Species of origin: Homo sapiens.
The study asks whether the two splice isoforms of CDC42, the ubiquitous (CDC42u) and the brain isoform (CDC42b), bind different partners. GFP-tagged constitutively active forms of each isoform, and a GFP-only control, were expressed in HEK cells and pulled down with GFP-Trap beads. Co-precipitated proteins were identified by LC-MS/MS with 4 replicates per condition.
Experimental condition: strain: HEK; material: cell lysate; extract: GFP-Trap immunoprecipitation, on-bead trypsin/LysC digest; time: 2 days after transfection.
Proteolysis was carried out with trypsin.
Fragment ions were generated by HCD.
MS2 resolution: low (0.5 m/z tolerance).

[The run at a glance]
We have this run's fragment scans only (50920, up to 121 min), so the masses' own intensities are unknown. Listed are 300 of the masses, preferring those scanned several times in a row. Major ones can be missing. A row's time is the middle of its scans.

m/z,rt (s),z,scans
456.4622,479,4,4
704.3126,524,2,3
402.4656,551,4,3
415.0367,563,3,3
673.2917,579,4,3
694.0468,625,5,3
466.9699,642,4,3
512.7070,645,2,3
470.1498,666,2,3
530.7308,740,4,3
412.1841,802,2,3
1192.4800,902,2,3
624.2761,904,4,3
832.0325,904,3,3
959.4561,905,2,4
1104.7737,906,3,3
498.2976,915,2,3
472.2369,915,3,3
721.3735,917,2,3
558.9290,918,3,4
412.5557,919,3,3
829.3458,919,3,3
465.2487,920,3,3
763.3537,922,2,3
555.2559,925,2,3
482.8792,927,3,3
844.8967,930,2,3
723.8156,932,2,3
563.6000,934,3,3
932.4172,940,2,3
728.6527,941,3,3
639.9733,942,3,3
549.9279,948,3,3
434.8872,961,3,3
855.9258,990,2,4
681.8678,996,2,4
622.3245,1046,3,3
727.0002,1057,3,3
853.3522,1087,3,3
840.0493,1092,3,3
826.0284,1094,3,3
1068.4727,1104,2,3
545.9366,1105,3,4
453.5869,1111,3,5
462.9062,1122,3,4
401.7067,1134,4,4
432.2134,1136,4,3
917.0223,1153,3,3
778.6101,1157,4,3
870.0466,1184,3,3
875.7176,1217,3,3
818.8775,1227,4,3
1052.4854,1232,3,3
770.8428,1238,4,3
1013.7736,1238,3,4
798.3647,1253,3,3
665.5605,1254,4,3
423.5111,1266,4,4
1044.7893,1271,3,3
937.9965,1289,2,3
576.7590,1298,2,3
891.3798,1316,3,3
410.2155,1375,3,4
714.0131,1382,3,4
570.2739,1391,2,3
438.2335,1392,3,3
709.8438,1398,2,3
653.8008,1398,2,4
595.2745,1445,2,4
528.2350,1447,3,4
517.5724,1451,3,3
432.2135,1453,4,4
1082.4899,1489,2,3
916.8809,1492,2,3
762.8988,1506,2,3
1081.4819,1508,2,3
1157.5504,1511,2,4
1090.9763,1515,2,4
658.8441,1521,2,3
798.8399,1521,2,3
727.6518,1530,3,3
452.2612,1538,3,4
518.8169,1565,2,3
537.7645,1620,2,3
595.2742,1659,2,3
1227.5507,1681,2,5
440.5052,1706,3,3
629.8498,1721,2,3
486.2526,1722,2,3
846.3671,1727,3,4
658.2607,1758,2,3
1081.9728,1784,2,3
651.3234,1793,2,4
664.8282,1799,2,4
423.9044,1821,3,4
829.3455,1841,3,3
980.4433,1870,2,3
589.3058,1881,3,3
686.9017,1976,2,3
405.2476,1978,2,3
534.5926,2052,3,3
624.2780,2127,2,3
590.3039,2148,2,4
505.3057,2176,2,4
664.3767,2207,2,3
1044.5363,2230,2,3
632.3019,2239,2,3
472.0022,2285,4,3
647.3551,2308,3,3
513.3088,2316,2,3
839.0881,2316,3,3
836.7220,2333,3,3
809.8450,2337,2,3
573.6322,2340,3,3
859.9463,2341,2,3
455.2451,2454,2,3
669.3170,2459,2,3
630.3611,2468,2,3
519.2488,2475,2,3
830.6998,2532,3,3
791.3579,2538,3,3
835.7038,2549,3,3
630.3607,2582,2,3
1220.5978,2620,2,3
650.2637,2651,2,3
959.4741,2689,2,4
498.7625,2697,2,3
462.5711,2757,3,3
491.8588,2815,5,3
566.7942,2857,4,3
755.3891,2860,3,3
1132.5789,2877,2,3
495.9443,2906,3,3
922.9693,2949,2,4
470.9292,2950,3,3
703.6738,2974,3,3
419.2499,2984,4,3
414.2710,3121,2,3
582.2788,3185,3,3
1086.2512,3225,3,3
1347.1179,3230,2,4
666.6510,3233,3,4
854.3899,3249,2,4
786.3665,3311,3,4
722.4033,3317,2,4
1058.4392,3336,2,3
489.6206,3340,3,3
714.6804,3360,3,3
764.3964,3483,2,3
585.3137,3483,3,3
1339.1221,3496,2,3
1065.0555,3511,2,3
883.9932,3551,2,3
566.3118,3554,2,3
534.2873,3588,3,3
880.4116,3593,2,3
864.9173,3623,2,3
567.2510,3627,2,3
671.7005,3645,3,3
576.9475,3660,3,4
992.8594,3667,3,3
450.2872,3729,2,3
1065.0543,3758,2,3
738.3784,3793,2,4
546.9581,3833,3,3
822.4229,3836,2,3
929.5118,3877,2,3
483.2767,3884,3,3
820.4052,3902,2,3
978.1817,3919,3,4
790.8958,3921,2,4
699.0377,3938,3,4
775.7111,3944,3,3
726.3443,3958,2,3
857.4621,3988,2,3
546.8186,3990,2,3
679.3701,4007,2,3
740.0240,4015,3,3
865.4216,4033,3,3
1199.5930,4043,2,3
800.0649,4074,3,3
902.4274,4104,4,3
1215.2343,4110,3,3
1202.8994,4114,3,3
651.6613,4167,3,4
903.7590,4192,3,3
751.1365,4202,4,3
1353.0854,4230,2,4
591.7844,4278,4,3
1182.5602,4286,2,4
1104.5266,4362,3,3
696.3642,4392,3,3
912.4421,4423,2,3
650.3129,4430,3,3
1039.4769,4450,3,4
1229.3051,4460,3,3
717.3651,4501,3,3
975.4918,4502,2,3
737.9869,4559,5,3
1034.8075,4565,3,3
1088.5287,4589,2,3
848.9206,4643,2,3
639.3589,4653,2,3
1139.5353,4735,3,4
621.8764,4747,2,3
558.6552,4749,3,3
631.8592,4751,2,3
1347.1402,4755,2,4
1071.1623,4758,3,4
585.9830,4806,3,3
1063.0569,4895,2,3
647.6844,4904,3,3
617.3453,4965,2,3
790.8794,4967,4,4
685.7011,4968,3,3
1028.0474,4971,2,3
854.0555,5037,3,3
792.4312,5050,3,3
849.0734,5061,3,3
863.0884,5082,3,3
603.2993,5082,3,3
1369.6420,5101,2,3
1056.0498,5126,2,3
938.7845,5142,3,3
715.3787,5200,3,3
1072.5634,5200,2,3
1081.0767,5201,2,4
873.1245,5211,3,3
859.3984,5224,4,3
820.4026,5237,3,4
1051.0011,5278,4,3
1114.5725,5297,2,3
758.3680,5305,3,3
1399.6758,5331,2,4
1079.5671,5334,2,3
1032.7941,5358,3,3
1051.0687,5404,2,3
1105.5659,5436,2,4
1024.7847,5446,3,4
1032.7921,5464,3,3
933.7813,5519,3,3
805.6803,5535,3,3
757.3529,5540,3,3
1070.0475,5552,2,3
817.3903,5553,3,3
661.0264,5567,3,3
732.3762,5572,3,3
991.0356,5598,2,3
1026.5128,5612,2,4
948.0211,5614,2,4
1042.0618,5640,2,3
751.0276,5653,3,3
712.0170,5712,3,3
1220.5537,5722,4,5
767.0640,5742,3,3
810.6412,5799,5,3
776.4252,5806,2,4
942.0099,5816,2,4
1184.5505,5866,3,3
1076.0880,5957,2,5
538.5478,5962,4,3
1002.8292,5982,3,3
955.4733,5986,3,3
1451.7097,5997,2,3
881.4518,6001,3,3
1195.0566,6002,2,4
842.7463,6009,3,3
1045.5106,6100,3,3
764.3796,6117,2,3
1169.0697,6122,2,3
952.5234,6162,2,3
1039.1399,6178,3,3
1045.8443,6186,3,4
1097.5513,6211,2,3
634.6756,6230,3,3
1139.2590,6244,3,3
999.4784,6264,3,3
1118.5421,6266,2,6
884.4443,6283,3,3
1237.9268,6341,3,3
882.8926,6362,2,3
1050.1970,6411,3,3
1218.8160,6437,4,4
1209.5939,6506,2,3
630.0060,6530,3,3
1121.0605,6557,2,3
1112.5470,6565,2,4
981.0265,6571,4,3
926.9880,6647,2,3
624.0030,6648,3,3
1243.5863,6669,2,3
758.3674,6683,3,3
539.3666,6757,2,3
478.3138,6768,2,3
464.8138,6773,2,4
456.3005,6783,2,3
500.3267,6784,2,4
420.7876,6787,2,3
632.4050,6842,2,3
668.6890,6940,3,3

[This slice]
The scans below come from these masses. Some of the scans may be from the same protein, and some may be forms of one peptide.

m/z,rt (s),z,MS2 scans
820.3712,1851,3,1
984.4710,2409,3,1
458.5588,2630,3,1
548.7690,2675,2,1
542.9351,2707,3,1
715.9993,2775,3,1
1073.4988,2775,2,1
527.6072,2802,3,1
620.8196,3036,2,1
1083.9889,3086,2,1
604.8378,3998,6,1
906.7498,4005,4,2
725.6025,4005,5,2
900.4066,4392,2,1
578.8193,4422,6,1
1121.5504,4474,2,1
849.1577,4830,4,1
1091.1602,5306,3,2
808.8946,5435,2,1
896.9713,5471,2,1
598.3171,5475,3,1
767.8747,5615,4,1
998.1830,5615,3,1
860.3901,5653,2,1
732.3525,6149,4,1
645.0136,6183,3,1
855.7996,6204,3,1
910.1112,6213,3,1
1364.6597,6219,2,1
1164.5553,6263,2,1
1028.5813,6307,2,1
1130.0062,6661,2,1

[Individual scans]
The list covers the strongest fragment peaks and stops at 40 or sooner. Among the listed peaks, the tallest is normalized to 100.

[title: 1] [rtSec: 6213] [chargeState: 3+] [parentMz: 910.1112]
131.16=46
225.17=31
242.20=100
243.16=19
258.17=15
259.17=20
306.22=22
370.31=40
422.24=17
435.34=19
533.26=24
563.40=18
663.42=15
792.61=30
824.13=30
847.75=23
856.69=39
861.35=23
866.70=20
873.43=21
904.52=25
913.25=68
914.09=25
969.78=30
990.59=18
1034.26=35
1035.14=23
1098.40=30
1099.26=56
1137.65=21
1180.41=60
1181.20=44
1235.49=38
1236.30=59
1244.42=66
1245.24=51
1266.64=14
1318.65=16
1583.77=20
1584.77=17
Possible sequences:
- LQQYEEIIQSTEEFENALKEMR	99%
Labelled peaks: y2 306.22 | y3 435.34 | y4 563.40 | y8 990.59 | y9 1137.65 | y10 1266.64 | y13 1583.77 | y13++ 792.61 | y14++ 856.69 | y15++ 913.25 | y16++ 969.78 | y17++ 1034.26 | y18++ 1098.40 | y19++ 1180.41 | y20++ 1244.42 | b2 242.20 | b3 370.31 | b4 533.26 | b7 904.52 | b2-NH3 225.17 | y13 13C 1584.77

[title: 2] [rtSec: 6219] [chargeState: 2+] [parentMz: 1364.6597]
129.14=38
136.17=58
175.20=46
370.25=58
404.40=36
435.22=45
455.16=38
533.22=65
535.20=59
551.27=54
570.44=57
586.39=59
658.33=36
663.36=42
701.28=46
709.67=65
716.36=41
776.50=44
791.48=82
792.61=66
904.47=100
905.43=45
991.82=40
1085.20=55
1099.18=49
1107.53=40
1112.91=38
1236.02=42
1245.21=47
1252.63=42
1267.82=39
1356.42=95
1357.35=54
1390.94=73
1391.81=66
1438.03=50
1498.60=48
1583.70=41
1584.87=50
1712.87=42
The same neutral mass as scan 1, in a different charge state and at about the same time. Shared peaks include scan 1's b3, b4, b7, y3 and y13.
Possible sequences:
- LQQYEEIIQSTEEFENALKEMR	90%
Labelled peaks: y1 175.20 | y3 435.22 | y13 1583.70 | b3 370.25 | b4 533.22 | b6 791.48 | b7 904.47 | imm Y 136.17 | b7 13C 905.43

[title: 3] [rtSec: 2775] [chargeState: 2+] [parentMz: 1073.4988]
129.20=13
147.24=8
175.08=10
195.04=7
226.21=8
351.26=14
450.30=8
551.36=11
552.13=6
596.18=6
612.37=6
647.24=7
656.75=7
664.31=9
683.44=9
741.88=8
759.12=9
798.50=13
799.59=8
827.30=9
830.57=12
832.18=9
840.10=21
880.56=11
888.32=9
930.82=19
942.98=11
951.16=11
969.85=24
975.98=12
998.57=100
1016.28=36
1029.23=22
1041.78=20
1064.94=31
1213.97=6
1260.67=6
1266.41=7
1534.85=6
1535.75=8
Possible sequences:
- HGTNSDFQHELTDITVCTK	90%
Labelled peaks: y1 147.24 | y3 351.26 | y4 450.30 | y5 551.36 | y6 664.31 | y8 880.56 | y13 1534.85 | b2 195.04 | b6 612.37 | b11 1266.41 | b13++ 741.88 | b14++ 798.50 | y1-H2O 129.20 | y13-H2O++ 759.12 | b15-H2O++ 840.10 | precursor-H2O++ 1064.94

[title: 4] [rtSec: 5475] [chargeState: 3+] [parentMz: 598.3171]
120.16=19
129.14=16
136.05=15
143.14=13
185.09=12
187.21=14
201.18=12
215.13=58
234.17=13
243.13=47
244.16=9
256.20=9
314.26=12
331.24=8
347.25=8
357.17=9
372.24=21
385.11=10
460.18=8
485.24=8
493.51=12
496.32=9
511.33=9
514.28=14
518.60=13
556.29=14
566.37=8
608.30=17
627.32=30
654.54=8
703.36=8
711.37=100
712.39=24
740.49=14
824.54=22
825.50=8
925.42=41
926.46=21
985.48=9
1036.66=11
Possible sequences:
- LEELAALQTLCSSSISK	90%
Labelled peaks: y2 234.17 | y3 347.25 | y6 608.30 | y7 711.37 | y9 925.42 | b2 243.13 | b3 372.24 | b4 485.24 | b5 556.29 | b6 627.32 | b6++ 314.26 | b7 740.49 | y1-H2O 129.14 | y14-NH3++ 703.36 | a2 215.13 | y7 13C 712.39 | y9 13C 926.46

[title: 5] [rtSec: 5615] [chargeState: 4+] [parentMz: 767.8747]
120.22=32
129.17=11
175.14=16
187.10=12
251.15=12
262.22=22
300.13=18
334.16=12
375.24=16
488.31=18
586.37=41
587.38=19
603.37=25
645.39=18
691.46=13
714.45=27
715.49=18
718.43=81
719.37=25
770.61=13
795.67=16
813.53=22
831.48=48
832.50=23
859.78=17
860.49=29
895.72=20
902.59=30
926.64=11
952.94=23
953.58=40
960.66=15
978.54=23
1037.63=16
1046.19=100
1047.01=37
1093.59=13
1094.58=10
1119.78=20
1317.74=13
Possible sequences:
- AVAAHQLFDASGHGLNEADADFLDDLLSR	99%
Labelled peaks: y1 175.14 | y2 262.22 | y3 375.24 | y4 488.31 | y5 603.37 | y6 718.43 | y7 831.48 | y8 978.54 | y9 1093.59 | b7 691.46 | b9 953.58 | b16++ 795.67 | b17++ 859.78 | b18++ 895.72 | b19++ 952.94 | b21++ 1046.19 | b22++ 1119.78 | y5-NH3 586.37 | y7-H2O 813.53 | imm F 120.22 | y5-NH3 13C 587.38 | y6 13C 719.37 | y7 13C 832.50

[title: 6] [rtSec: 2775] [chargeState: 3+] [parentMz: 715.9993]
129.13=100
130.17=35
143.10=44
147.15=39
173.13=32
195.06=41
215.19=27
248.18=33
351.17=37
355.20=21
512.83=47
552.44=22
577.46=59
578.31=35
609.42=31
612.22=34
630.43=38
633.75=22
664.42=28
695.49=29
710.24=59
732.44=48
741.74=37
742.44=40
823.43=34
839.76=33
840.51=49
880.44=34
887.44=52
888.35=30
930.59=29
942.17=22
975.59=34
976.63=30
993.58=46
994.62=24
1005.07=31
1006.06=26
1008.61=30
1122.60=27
Same neutral mass as scan 3, at another charge and at about the same time. Shared peaks include scan 3's b2, b6, b13++, y1, y3, y6 and y8.
Possible sequences:
- HGTNSDFQHELTDITVCTK	90%
Labelled peaks: y1 147.15 | y2 248.18 | y3 351.17 | y6 664.42 | y8 880.44 | y9 993.58 | y10 1122.60 | y11++ 630.43 | y18++ 1005.07 | b2 195.06 | b6 612.22 | b8 887.44 | b9++ 512.83 | b10++ 577.46 | b11++ 633.75 | b13++ 741.74 | y1-H2O 129.13 | precursor-H2O+++ 710.24 | b8 13C 888.35 | y9 13C 994.62

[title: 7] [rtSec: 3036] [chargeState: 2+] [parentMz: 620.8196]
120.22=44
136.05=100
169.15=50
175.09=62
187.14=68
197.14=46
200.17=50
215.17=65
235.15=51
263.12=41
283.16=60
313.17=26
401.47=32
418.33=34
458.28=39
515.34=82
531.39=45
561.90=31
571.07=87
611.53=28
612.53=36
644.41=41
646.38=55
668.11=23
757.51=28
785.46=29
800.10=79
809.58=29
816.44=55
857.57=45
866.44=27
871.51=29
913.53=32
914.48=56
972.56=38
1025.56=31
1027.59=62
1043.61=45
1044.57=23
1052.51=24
Possible sequences:
- NVLASSSPYFR	90%
Labelled peaks: y1 175.09 | y8 914.48 | y9 1027.59 | b2-NH3 197.14 | precursor-H2O++ 611.53 | imm F 120.22 | imm Y 136.05

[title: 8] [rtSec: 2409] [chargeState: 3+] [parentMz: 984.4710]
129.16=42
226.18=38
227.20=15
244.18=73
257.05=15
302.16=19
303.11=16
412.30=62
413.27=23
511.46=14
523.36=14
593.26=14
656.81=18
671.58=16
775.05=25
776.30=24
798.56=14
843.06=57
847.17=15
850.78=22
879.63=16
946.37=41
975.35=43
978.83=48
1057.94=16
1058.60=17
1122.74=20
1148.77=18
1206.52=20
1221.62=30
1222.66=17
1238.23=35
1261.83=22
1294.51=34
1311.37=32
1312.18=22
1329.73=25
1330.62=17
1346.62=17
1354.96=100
Possible sequences:
- DKSFDDEESVDGNRPSSAASAFKVPAPK	90%
Labelled peaks: y4 412.30 | y5 511.46 | y17++ 843.06 | y21++ 1057.94 | y22++ 1122.74 | y25++ 1311.37 | y27+++ 946.37 | b5 593.26 | y1-H2O 129.16 | b24-H2O++ 1261.83 | y2-H2O or b2-H2O 226.18 | y2 or b2 244.18 | y26++ or b26++ 1354.96 | precursor-H2O+++ 978.83 | y4 13C 413.27

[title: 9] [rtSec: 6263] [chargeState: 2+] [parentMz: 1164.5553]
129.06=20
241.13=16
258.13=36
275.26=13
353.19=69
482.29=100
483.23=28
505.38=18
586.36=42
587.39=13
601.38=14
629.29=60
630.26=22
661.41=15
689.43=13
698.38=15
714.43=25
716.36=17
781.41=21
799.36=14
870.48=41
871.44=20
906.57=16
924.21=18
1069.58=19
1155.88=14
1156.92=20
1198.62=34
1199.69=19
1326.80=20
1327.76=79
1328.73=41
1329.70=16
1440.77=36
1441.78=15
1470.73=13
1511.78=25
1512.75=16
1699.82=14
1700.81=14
Possible sequences:
- [-17.0265]-QLQEFSTAIEEYNCALTEKK	90%
Labelled peaks: y2 275.26 | y4 505.38 | y6 689.43 | y8 906.57 | y9 1069.58 | y10 1198.62 | y11 1327.76 | y12 1440.77 | y13 1511.78 | y15 1699.82 | y16++ 924.21 | b3 353.19 | b4 482.29 | b5 629.29 | b6 716.36 | y1-H2O 129.06 | b6-H2O 698.38 | b7-H2O 799.36 | b8-H2O 870.48 | a5 or y5-NH3 601.38 | precursor-H2O++ 1155.88 | b4 13C 483.23 | b5 13C 630.26 | y10 13C 1199.69 | y11 13C 1328.73 | y12 13C 1441.78 | y13 13C 1512.75 | y15 13C 1700.81

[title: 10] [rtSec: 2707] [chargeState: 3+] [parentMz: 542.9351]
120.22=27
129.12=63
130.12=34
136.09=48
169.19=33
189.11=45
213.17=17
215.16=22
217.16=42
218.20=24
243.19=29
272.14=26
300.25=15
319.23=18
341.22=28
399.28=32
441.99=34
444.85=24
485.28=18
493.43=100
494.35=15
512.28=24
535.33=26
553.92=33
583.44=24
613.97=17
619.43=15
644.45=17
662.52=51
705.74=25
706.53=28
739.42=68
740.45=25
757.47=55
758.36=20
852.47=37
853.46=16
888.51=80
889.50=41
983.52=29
Possible sequences:
- ICSPDKMIGFSETAK	90%
Labelled peaks: y2 218.20 | y3 319.23 | y5 535.33 | y7 739.42 | y8 852.47 | y9 983.52 | y11++ 613.97 | y12++ 662.52 | y12+++ 441.99 | y14++ 757.47 | b2 217.16 | b6 644.45 | b8 888.51 | b8++ 444.85 | y1-H2O 129.12 | a2 189.11 | b13++ or y13++ 705.74 | imm F 120.22 | y7 13C 740.45 | y8 13C 853.46 | b8 13C 889.50

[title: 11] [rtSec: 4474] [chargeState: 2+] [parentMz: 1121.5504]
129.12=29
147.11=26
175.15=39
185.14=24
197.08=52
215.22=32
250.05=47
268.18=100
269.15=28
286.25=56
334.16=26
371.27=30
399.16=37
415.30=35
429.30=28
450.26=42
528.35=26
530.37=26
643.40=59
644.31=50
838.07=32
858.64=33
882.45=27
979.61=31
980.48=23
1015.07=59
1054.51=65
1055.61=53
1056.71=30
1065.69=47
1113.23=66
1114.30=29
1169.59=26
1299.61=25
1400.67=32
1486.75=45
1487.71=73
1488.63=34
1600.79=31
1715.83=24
Possible sequences:
- ITALEDISTEDGDRLYSLCK	90%
Labelled peaks: y1 147.11 | y2 250.05 | y4 450.26 | y7 882.45 | y9 1054.51 | y10 1169.59 | y13 1486.75 | b2 215.22 | b3 286.25 | b4 399.16 | b5 528.35 | b6 643.40 | y1-H2O 129.12 | b2-H2O 197.08 | b3-H2O 268.18 | a4 371.27 | y9 13C 1055.61

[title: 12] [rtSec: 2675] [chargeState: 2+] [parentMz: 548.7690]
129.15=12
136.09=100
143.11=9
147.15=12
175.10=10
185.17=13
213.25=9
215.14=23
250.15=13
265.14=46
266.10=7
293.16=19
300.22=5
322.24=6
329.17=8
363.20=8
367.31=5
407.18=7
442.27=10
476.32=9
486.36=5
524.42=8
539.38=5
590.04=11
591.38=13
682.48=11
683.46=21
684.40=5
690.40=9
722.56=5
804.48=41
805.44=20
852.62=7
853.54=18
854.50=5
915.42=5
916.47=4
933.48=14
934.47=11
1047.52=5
Possible sequences:
- YENVDLLCK	90%
Labelled peaks: y1 147.15 | y2 250.15 | y3 363.20 | y4 476.32 | y5 591.38 | y6 690.40 | y7 804.48 | y8 933.48 | b2 293.16 | b3 407.18 | y1-H2O 129.15 | y8-H2O 915.42 | a2 265.14 | y7 13C 805.44

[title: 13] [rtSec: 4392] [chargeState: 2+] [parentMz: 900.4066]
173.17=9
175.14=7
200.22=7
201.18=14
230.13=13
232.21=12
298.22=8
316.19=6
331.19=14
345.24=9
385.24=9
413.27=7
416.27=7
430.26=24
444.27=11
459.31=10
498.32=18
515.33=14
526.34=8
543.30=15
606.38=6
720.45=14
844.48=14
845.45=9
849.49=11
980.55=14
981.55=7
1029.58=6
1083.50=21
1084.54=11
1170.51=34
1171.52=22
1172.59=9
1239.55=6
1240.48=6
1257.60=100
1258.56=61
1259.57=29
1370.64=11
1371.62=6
Possible sequences:
- VTDNISSCMENFNLGR	90%
Labelled peaks: y1 175.14 | y2 232.21 | y3 345.24 | y4 459.31 | y5 606.38 | y6 720.45 | y7 849.49 | y8 980.55 | y9 1083.50 | y10 1170.51 | y11 1257.60 | y12 1370.64 | b2 201.18 | b3 316.19 | b4 430.26 | b5 543.30 | y11-H2O 1239.55 | b3-H2O 298.22 | b4-NH3 413.27 | b5-NH3 526.34 | a2 173.17 | a5 515.33 | y8 13C 981.55 | y9 13C 1084.54 | y10 13C 1171.52 | y11 13C 1258.56 | y12 13C 1371.62

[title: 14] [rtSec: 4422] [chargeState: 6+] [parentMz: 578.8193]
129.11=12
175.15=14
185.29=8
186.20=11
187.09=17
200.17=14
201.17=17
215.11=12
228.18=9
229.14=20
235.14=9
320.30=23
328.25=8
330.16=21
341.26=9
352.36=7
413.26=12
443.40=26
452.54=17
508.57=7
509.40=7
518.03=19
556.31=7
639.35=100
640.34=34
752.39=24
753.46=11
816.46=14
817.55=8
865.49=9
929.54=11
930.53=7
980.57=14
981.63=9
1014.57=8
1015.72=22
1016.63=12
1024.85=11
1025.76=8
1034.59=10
Possible sequences:
- KKPHIVISMPQDFRPVSSIIDVDILPETHR	90%
Labelled peaks: y1 175.15 | y3 413.26 | y5 639.35 | y5++ 320.30 | y6 752.39 | y7 865.49 | y8 980.57 | b2++ 129.11 | b6++ 352.36 | b7 816.46 | b8++ 452.54 | b9 1034.59 | b9++ 518.03 | b18++ 1024.85 | b18-H2O++ 1015.72 | a2 229.14 | y5 13C 640.34 | y6 13C 753.46 | b7 13C 817.55 | y8 13C 981.63

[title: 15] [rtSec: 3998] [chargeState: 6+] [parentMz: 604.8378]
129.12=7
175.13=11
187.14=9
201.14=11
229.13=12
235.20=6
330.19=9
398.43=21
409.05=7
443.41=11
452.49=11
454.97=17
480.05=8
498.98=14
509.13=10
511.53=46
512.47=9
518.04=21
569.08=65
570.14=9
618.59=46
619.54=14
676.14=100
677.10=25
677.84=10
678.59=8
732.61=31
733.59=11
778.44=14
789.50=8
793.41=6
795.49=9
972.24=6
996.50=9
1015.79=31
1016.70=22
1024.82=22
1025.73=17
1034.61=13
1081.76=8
Against scan 14, the neutral mass is about 156.11 Da heavier. The peaks in common include that scan's b2++, b8++, b9, b9++, b18++ and y1. Shifted by that mass, divided by the ion's charge: that scan's y5 to 795.49 (y6 here), y5++ to 398.43 (y6++ here).
Possible sequences:
- KKPHIVISMPQDFRPVSSIIDVDILPETHRR	99%
Labelled peaks: y1 175.13 | y6 795.49 | y6++ 398.43 | y7++ 454.97 | y8++ 511.53 | y10++ 618.59 | y11++ 676.14 | y12++ 732.61 | b2++ 129.12 | b7++ 409.05 | b8++ 452.49 | b9 1034.61 | b9++ 518.04 | b18++ 1024.82 | y6-NH3 778.44 | b17-H2O++ 972.24 | b18-H2O++ 1015.79 | a2 229.13 | y4 or y9++ 569.08

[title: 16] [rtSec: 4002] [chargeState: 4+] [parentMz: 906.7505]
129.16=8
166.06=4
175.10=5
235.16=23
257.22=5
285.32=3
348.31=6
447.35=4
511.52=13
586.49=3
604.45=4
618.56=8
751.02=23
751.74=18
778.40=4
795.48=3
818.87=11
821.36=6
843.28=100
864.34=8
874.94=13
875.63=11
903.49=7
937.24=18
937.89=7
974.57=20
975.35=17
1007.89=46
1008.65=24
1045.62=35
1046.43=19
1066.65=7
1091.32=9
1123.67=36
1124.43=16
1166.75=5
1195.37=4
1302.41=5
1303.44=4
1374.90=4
The same neutral mass as scan 15, in a different charge state and at about the same time. Shared peaks include that scan's b2++, y1, y6, y8++ and y10++.
Possible sequences:
- KKPHIVISMPQDFRPVSSIIDVDILPETHRR	99%
Labelled peaks: y1 175.10 | y2++ 166.06 | y4++ 285.32 | y6 795.48 | y8++ 511.52 | y10++ 618.56 | y19+++ 751.02 | y22+++ 864.34 | y26+++ 1007.89 | y27+++ 1045.62 | y28+++ 1091.32 | y29+++ 1123.67 | b2 257.22 | b2++ 129.16 | b5 604.45 | b8 903.49 | b12 1374.90 | b21++ 1195.37 | b23++ 1302.41 | y6-NH3 778.40 | a8 or y15++ 875.63 | y24+++ or b16++ 937.24

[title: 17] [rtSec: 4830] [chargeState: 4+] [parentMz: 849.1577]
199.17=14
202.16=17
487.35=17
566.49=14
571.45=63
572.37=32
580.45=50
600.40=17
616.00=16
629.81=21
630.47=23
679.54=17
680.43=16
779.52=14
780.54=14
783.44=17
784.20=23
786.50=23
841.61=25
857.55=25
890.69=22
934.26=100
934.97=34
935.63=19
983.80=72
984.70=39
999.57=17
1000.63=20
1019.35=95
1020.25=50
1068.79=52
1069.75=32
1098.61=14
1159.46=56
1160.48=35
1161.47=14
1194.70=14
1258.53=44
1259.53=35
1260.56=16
Possible sequences:
- ANEFHDVNCEVVAVSVDSHFSHLAWINTPR	90%
Labelled peaks: y4 487.35 | y5 600.40 | y6 786.50 | y7 857.55 | y10 1194.70 | y15++ 890.69 | y16++ 934.26 | y17++ 983.80 | y18++ 1019.35 | y19++ 1068.79 | b10 1159.46 | b10++ 580.45 | b11 1258.53 | b11++ 629.81 | b12++ 679.54 | b10 13C 1160.48 | b11 13C 1259.53

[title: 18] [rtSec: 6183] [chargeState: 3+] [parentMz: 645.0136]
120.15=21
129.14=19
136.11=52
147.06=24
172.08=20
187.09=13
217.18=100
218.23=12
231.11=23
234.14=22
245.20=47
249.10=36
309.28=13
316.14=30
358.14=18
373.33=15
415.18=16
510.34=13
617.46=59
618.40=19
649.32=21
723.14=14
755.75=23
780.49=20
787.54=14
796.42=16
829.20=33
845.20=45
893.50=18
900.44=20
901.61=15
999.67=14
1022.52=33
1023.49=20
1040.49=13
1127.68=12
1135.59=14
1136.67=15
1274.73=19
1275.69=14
Possible sequences:
- EFFSRFPELYPFLLK	99%
Labelled peaks: y1 147.06 | y3 373.33 | y3++ 187.09 | y5 617.46 | y5++ 309.28 | y6 780.49 | y7 893.50 | y8 1022.52 | y12++ 755.75 | y13++ 829.20 | b8 1040.49 | y1-H2O 129.14 | b5-H2O 649.32 | b6-H2O 796.42 | a2 249.10 | imm F 120.15 | imm Y 136.11 | y5 13C 618.40 | y8 13C 1023.49

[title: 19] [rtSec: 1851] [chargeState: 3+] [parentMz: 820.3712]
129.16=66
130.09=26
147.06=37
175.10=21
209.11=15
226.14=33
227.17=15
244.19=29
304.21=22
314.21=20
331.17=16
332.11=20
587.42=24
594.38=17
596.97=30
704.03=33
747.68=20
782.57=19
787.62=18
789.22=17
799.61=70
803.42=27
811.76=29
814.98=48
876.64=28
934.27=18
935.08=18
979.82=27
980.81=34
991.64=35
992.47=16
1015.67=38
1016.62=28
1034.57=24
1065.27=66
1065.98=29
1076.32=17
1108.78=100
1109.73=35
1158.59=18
Against scan 8, this peptide measures about 492.30 Da lighter. Moved by the same mass, divided by the ion's charge: scan 8's y17++ to 596.97 (y12++ here), y21++ to 811.76 (y16++ here), y22++ to 876.64 (y17++ here), y25++ to 1065.27 (y20++ here).
Possible sequences:
- DKSFDDEESVDGNRPSSAASAFK	99%
Labelled peaks: y1 147.06 | y6 594.38 | y12++ 596.97 | y14++ 704.03 | y15++ 747.68 | y16++ 811.76 | y17++ 876.64 | y18++ 934.27 | y19++ 991.64 | y20++ 1065.27 | y21++ 1108.78 | b2 244.19 | b3 331.17 | y1-H2O 129.16 | b2-H2O 226.14 | b3-NH3 314.21

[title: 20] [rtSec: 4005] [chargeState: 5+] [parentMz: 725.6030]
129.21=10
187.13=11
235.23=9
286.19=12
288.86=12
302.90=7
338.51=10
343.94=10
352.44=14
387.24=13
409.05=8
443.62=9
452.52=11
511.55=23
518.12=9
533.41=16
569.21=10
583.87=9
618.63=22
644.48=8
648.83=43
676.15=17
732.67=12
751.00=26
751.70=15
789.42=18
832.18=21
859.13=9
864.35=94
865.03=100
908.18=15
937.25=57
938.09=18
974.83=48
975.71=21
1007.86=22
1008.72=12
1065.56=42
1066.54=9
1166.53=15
The same neutral mass as scan 15, in a different charge state and at about the same time. Shared peaks include that scan's b2++, b7++, b8++, b9++, y8++, y10++, y11++ and y12++.
Possible sequences:
- KKPHIVISMPQDFRPVSSIIDVDILPETHRR	99%
Labelled peaks: y4 569.21 | y8++ 511.55 | y10++ 618.63 | y11++ 676.15 | y12++ 732.67 | y19+++ 751.00 | y22+++ 864.35 | y26+++ 1007.86 | b2++ 129.21 | b5++ 302.90 | b6++ 352.44 | b7++ 409.05 | b8++ 452.52 | b9++ 518.12 | y20+++ or y13++ 789.42 | y23+++ or y7 908.18 | y24+++ or b16++ 937.25

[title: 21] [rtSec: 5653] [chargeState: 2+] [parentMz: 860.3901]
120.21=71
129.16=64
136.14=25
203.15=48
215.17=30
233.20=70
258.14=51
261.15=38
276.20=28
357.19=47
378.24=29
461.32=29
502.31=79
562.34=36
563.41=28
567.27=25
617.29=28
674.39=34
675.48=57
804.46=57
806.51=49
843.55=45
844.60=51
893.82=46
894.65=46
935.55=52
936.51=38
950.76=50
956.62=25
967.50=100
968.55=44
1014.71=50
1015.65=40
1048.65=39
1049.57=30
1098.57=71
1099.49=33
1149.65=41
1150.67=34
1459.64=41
Possible sequences:
- LFDDMMYELTSQAR	99%
Labelled peaks: y4 461.32 | y5 562.34 | y6 675.48 | y7 804.46 | y8 967.50 | y9 1098.57 | y12 1459.64 | b2 261.15 | a2 233.20 | imm F 120.21 | imm Y 136.14 | y8 13C 968.55 | y9 13C 1099.49

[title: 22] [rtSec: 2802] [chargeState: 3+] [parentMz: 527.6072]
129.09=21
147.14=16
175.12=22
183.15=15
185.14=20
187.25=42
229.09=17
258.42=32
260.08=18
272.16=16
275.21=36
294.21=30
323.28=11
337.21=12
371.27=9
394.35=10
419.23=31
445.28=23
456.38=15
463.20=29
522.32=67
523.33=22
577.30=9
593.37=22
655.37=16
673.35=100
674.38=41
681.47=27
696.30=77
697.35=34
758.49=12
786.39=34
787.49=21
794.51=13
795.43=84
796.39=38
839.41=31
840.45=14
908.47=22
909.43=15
Possible sequences:
- HHSTPLIVCAPMFK	90%
Labelled peaks: y1 147.14 | y2 294.21 | y4 522.32 | y5 593.37 | y6 696.30 | y7 795.43 | y8 908.47 | b2 275.21 | b4 463.20 | b6 673.35 | b6++ 337.21 | b7 786.39 | y1-H2O 129.09 | b4-H2O 445.28 | b6-H2O 655.37 | y4 13C 523.33 | b6 13C 674.38 | y6 13C 697.35 | b7 13C 787.49 | y7 13C 796.39 | y8 13C 909.43

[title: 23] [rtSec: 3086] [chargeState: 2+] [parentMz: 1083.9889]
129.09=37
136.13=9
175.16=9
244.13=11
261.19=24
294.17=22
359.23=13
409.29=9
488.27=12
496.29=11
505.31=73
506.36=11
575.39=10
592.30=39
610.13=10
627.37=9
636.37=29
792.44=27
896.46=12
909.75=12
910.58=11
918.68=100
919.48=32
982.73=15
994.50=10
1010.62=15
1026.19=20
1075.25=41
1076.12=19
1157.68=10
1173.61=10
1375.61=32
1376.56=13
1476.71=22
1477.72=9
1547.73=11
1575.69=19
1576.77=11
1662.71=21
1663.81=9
Possible sequences:
- SRDYNPYNYSDSISPFNK	99%
Labelled peaks: y2 261.19 | y4 505.31 | y5 592.30 | y7 792.44 | y9 994.50 | y10 1157.68 | b2 244.13 | b3 359.23 | b7 896.46 | b8 1010.62 | b9 1173.61 | b11 1375.61 | b13 1575.69 | b14 1662.71 | y1-H2O 129.09 | y4-NH3 488.27 | y5-NH3 575.39 | y11-H2O++ 627.37 | a13 1547.73 | b5 or y11++ 636.37 | precursor-H2O++ 1075.25 | imm Y 136.13 | y4 13C 506.36 | b11 13C 1376.56 | b13 13C 1576.77 | b14 13C 1663.81

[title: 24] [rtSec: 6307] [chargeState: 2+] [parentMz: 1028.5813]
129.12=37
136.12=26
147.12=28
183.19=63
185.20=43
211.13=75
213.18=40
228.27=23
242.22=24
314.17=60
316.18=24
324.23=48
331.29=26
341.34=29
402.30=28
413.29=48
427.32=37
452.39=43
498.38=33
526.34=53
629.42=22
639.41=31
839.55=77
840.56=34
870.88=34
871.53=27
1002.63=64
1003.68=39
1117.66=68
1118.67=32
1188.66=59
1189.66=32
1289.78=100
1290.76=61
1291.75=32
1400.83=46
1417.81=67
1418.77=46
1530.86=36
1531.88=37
Possible sequences:
- VLCPIIQTADYPINLAAIK	90%
Labelled peaks: y1 147.12 | y3 331.29 | y4 402.30 | y6 629.42 | y8 839.55 | y9 1002.63 | y10 1117.66 | y11 1188.66 | y12 1289.78 | y13 1417.81 | y14 1530.86 | y16++ 870.88 | b2 213.18 | b3 316.18 | b4 413.29 | b5 526.34 | b6 639.41 | y1-H2O 129.12 | y2-H2O 242.22 | a2 185.20 | a5 or y5-NH3 498.38 | imm Y 136.12 | y8 13C 840.56 | y9 13C 1003.68 | y10 13C 1118.67 | y11 13C 1189.66 | y12 13C 1290.76 | y13 13C 1418.77 | y14 13C 1531.88

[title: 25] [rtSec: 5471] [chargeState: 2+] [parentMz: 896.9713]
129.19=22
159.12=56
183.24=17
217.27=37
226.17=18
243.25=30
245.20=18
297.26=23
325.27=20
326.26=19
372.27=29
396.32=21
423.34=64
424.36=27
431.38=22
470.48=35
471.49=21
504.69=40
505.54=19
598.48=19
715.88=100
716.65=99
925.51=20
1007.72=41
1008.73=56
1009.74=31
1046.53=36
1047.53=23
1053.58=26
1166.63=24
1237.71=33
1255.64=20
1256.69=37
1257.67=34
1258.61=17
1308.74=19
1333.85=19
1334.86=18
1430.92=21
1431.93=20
The same neutral mass as scan 4, in a different charge state and at about the same time. The peaks in common include that scan's b2, b3 and y9.
Possible sequences:
- LEELAALQTLCSSSISK	90%
Labelled peaks: y9 925.51 | y10 1053.58 | y11 1166.63 | y12 1237.71 | y13 1308.74 | b2 243.25 | b3 372.27 | y1-H2O 129.19 | b2-NH3 226.17 | b12-NH3 1255.64

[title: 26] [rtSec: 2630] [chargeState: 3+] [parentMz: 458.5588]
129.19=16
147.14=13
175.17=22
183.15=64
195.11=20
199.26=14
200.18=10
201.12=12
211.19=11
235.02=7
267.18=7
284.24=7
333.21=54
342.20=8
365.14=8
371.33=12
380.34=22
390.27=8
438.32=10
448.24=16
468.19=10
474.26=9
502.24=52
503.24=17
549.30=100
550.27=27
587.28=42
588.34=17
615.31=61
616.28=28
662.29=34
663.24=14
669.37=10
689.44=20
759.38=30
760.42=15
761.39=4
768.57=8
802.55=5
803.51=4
Possible sequences:
- HGFCGIPITDTGR	90%
Labelled peaks: y1 175.17 | y3 333.21 | y4 448.24 | y5 549.30 | y6 662.29 | y7 759.38 | y7++ 380.34 | b2 195.11 | b3 342.20 | b5 502.24 | b6 615.31 | y7-H2O++ 371.33 | b5 13C 503.24 | y5 13C 550.27 | b6 13C 616.28 | y6 13C 663.24 | y7 13C 760.42

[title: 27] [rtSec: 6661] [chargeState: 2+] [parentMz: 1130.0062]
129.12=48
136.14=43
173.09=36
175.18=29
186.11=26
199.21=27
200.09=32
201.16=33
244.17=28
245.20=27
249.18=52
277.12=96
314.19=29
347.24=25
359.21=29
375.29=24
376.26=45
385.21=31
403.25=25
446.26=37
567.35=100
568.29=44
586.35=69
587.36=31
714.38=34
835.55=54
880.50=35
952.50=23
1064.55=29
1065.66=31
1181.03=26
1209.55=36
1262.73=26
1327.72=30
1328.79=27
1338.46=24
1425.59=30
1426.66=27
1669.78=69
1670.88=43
Possible sequences:
- IYVVDPFSECCM[+15.9949]D[-18.0106]ISLSPSR	25%
- IYVVDPFSECCM[+15.9949]DIS[-18.0106]LSPSR	10%
The doubt is over which residue is modified.
Labelled peaks, taking the likeliest candidate: y1 175.18 | y3 359.21 | y4 446.26 | y11 1209.55 | y12 1338.46 | y13 1425.59 | y15 1669.78 | y15++ 835.55 | b2 277.12 | b3 376.26 | y2-H2O 244.17 | y19-H2O++ 1064.55 | a2 249.18 | imm Y 136.14 | y13 13C 1426.66 | y15 13C 1670.88

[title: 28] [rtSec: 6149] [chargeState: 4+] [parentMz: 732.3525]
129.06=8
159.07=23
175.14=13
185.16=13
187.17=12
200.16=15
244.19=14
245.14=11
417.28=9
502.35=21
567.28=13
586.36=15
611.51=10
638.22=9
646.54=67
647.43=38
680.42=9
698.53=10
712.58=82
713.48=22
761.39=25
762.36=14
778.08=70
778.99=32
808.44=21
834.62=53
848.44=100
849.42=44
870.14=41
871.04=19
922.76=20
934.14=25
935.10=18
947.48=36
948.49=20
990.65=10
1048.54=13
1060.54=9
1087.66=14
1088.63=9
Possible sequences:
- TDHSTTIDHNVAMMLAQLVSDGSPMVR	99%
Labelled peaks: y1 175.14 | y4 502.35 | y6 646.54 | y7 761.39 | y8 848.44 | y9 947.48 | y10 1060.54 | b11++ 611.51 | b13++ 712.58 | b14++ 778.08 | b15++ 834.62 | b16++ 870.14 | b17++ 934.14 | b18++ 990.65 | y7 13C 762.36 | y8 13C 849.42 | y9 13C 948.49

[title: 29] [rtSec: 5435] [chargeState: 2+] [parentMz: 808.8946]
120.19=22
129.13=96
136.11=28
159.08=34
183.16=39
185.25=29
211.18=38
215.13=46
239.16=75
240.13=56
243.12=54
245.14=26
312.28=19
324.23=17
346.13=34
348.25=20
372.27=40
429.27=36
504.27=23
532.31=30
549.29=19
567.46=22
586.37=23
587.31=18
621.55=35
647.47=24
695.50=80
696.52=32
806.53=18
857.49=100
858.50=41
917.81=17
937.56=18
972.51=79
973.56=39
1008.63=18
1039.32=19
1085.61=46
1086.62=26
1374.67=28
Possible sequences:
- LECWIDPLSMGPQK	90%
Labelled peaks: y3 372.27 | y4 429.27 | y6 647.47 | y8 857.49 | y9 972.51 | y10 1085.61 | y12 1374.67 | b2 243.12 | b3 346.13 | b4 532.31 | y1-H2O 129.13 | a2 215.13 | a4 504.27 | imm W 159.08 | y8 13C 858.50 | y9 13C 973.56 | y10 13C 1086.62

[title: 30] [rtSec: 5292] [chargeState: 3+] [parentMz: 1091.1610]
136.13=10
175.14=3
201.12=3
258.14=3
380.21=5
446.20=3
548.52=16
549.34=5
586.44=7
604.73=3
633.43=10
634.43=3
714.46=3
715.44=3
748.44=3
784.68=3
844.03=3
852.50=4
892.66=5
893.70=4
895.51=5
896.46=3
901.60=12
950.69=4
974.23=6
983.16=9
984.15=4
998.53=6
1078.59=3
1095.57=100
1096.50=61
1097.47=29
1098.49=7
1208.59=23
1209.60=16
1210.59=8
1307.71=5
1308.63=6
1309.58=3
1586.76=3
Possible sequences:
- GMQELGVHPDQETYTDYVIPCFDSVNSAR	90%
Labelled peaks: y1 175.14 | y6 633.43 | y7 748.44 | y8 895.51 | y9 998.53 | y10 1095.57 | y10++ 548.52 | y11 1208.59 | y12 1307.71 | b4 446.20 | b7 715.44 | b8 852.50 | b16++ 901.60 | b17++ 983.16 | y10-NH3 1078.59 | b16-H2O++ 892.66 | imm Y 136.13 | y6 13C 634.43 | y8 13C 896.46 | y10 13C 1096.50 | y11 13C 1209.60 | y12 13C 1308.63

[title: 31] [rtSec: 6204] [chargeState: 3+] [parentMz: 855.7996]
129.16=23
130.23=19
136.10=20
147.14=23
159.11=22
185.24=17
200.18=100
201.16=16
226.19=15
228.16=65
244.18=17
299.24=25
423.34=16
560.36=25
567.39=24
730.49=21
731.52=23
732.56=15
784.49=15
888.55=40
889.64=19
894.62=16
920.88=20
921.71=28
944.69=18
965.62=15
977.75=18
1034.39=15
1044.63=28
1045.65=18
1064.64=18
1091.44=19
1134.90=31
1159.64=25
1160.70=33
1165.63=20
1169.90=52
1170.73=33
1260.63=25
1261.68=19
Possible sequences:
- NLASLLLHCVQLTDGVSQIHYIK	90%
Labelled peaks: y1 147.14 | y3 423.34 | y4 560.36 | y7 888.55 | y9 1044.63 | y10 1159.64 | y11 1260.63 | y16++ 920.88 | y17++ 977.75 | y18++ 1034.39 | y21++ 1169.90 | b2 228.16 | b3 299.24 | b9 965.62 | b10 1064.64 | y1-H2O 129.16 | y6-NH3 784.49 | y21-H2O++ 1160.70 | a2 200.18 | imm Y 136.10 | y7 13C 889.64 | y9 13C 1045.65 | y11 13C 1261.68

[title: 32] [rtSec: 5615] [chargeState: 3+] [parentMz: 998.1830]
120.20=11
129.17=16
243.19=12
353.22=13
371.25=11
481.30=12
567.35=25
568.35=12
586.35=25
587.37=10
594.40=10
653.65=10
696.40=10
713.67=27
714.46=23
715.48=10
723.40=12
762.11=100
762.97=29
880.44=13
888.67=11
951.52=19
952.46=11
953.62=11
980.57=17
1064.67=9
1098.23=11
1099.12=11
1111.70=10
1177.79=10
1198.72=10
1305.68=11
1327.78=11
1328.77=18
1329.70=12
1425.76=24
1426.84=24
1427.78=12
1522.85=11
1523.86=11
Possible sequences:
- [-17.0265]-QLQQLEKELETFPPPEDLHDKFVTK	90%
Labelled peaks: y11 1328.77 | y12 1425.76 | y12++ 713.67 | y13 1522.85 | y13++ 762.11 | b3 353.22 | b4 481.30 | b5 594.40 | b6 723.40 | b8 980.57 | y1-H2O 129.17 | b11-H2O 1305.68 | imm F 120.20 | y11 13C 1329.70 | y12 13C 1426.84 | y13 13C 1523.86

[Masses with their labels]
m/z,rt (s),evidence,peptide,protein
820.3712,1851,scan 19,DKSFDDEESVDGNRPSSAASAFK,CLASP2
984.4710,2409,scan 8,DKSFDDEESVDGNRPSSAASAFKVPAPK,CLASP2
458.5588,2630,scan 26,HGFCGIPITDTGR,IMPDH2
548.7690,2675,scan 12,YENVDLLCK,DIAPH3
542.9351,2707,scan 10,ICSPDKMIGFSETAK,NSF
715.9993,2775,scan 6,HGTNSDFQHELTDITVCTK,THADA
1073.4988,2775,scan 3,HGTNSDFQHELTDITVCTK,THADA
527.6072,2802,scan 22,HHSTPLIVCAPMFK,EIF2B2
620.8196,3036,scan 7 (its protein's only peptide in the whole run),NVLASSSPYFR,KLHL38 (rests on one peptide)
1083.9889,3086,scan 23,SRDYNPYNYSDSISPFNK,CLASP2
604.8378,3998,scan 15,KKPHIVISMPQDFRPVSSIIDVDILPETHRR,PARD6B
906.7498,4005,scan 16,KKPHIVISMPQDFRPVSSIIDVDILPETHRR,PARD6B
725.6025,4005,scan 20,KKPHIVISMPQDFRPVSSIIDVDILPETHRR,PARD6B
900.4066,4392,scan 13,VTDNISSCMENFNLGR,THADA
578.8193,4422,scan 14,KKPHIVISMPQDFRPVSSIIDVDILPETHR,PARD6B
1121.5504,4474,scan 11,ITALEDISTEDGDRLYSLCK,ZW10
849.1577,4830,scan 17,ANEFHDVNCEVVAVSVDSHFSHLAWINTPR,PRDX3
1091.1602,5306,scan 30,GMQELGVHPDQETYTDYVIPCFDSVNSAR,LRPPRC
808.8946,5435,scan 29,LECWIDPLSMGPQK,RPTOR
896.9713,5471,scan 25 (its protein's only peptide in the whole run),LEELAALQTLCSSSISK,TMEM120B (rests on one peptide)
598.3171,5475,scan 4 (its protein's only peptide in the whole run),LEELAALQTLCSSSISK,TMEM120B (rests on one peptide)
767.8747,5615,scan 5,AVAAHQLFDASGHGLNEADADFLDDLLSR,ESPL1
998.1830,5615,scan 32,[-17.0265]-QLQQLEKELETFPPPEDLHDKFVTK,DIAPH3
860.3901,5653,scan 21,LFDDMMYELTSQAR,FIRRM
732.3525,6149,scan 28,TDHSTTIDHNVAMMLAQLVSDGSPMVR,RPTOR
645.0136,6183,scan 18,EFFSRFPELYPFLLK,THADA
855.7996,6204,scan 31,NLASLLLHCVQLTDGVSQIHYIK,THADA
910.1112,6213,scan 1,LQQYEEIIQSTEEFENALKEMR,ZW10
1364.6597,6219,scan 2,LQQYEEIIQSTEEFENALKEMR,ZW10
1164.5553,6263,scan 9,[-17.0265]-QLQEFSTAIEEYNCALTEKK,ZW10
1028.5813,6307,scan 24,VLCPIIQTADYPINLAAIK,CLASP2 (or a close relative)
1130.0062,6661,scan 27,IYVVDPFSECCM[+15.9949]D[-18.0106]ISLSPSR (only a guess),"IRS4, if the peptide is right"

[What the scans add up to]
- Scans 1, 2, 9 and 11: 3 peptides of Centromere/kinetochore protein zw10 homolog (ZW10, O43264). These scans cover residues 111-130, 358-379 and 668-687 of its 779 residues.
- Scans 3, 6, 13, 18 and 31: 4 peptides of tRNA (32-2'-O)-methyltransferase regulator THADA (THADA, Q6YHU6). These scans cover residues 34-56, 137-152, 1284-1298 and 1422-1440 of its 1953 residues.
- Scans 8, 19, 23 and 24: 4 peptides of CLIP-associating protein 2 (CLASP2, O75122). These scans cover residues 6-33, 1016-1033 and 1182-1200 of its 1294 residues. 1 of the peptides could also come from a close relative.
- Scans 12 and 32: 2 peptides of Protein diaphanous homolog 3 (DIAPH3, Q9NSV4). These scans cover residues 673-681 and 928-952 of its 1193 residues.
- Scans 14, 15, 16 and 20: 2 peptides of Partitioning defective 6 homolog beta (PARD6B, Q9BYG5). These scans cover residues 127-157 of its 372 residues.
- Scans 28 and 29: 2 peptides of Regulatory-associated protein of mTOR (RPTOR, Q8N122). These scans cover residues 84-97 and 634-660 of its 1335 residues.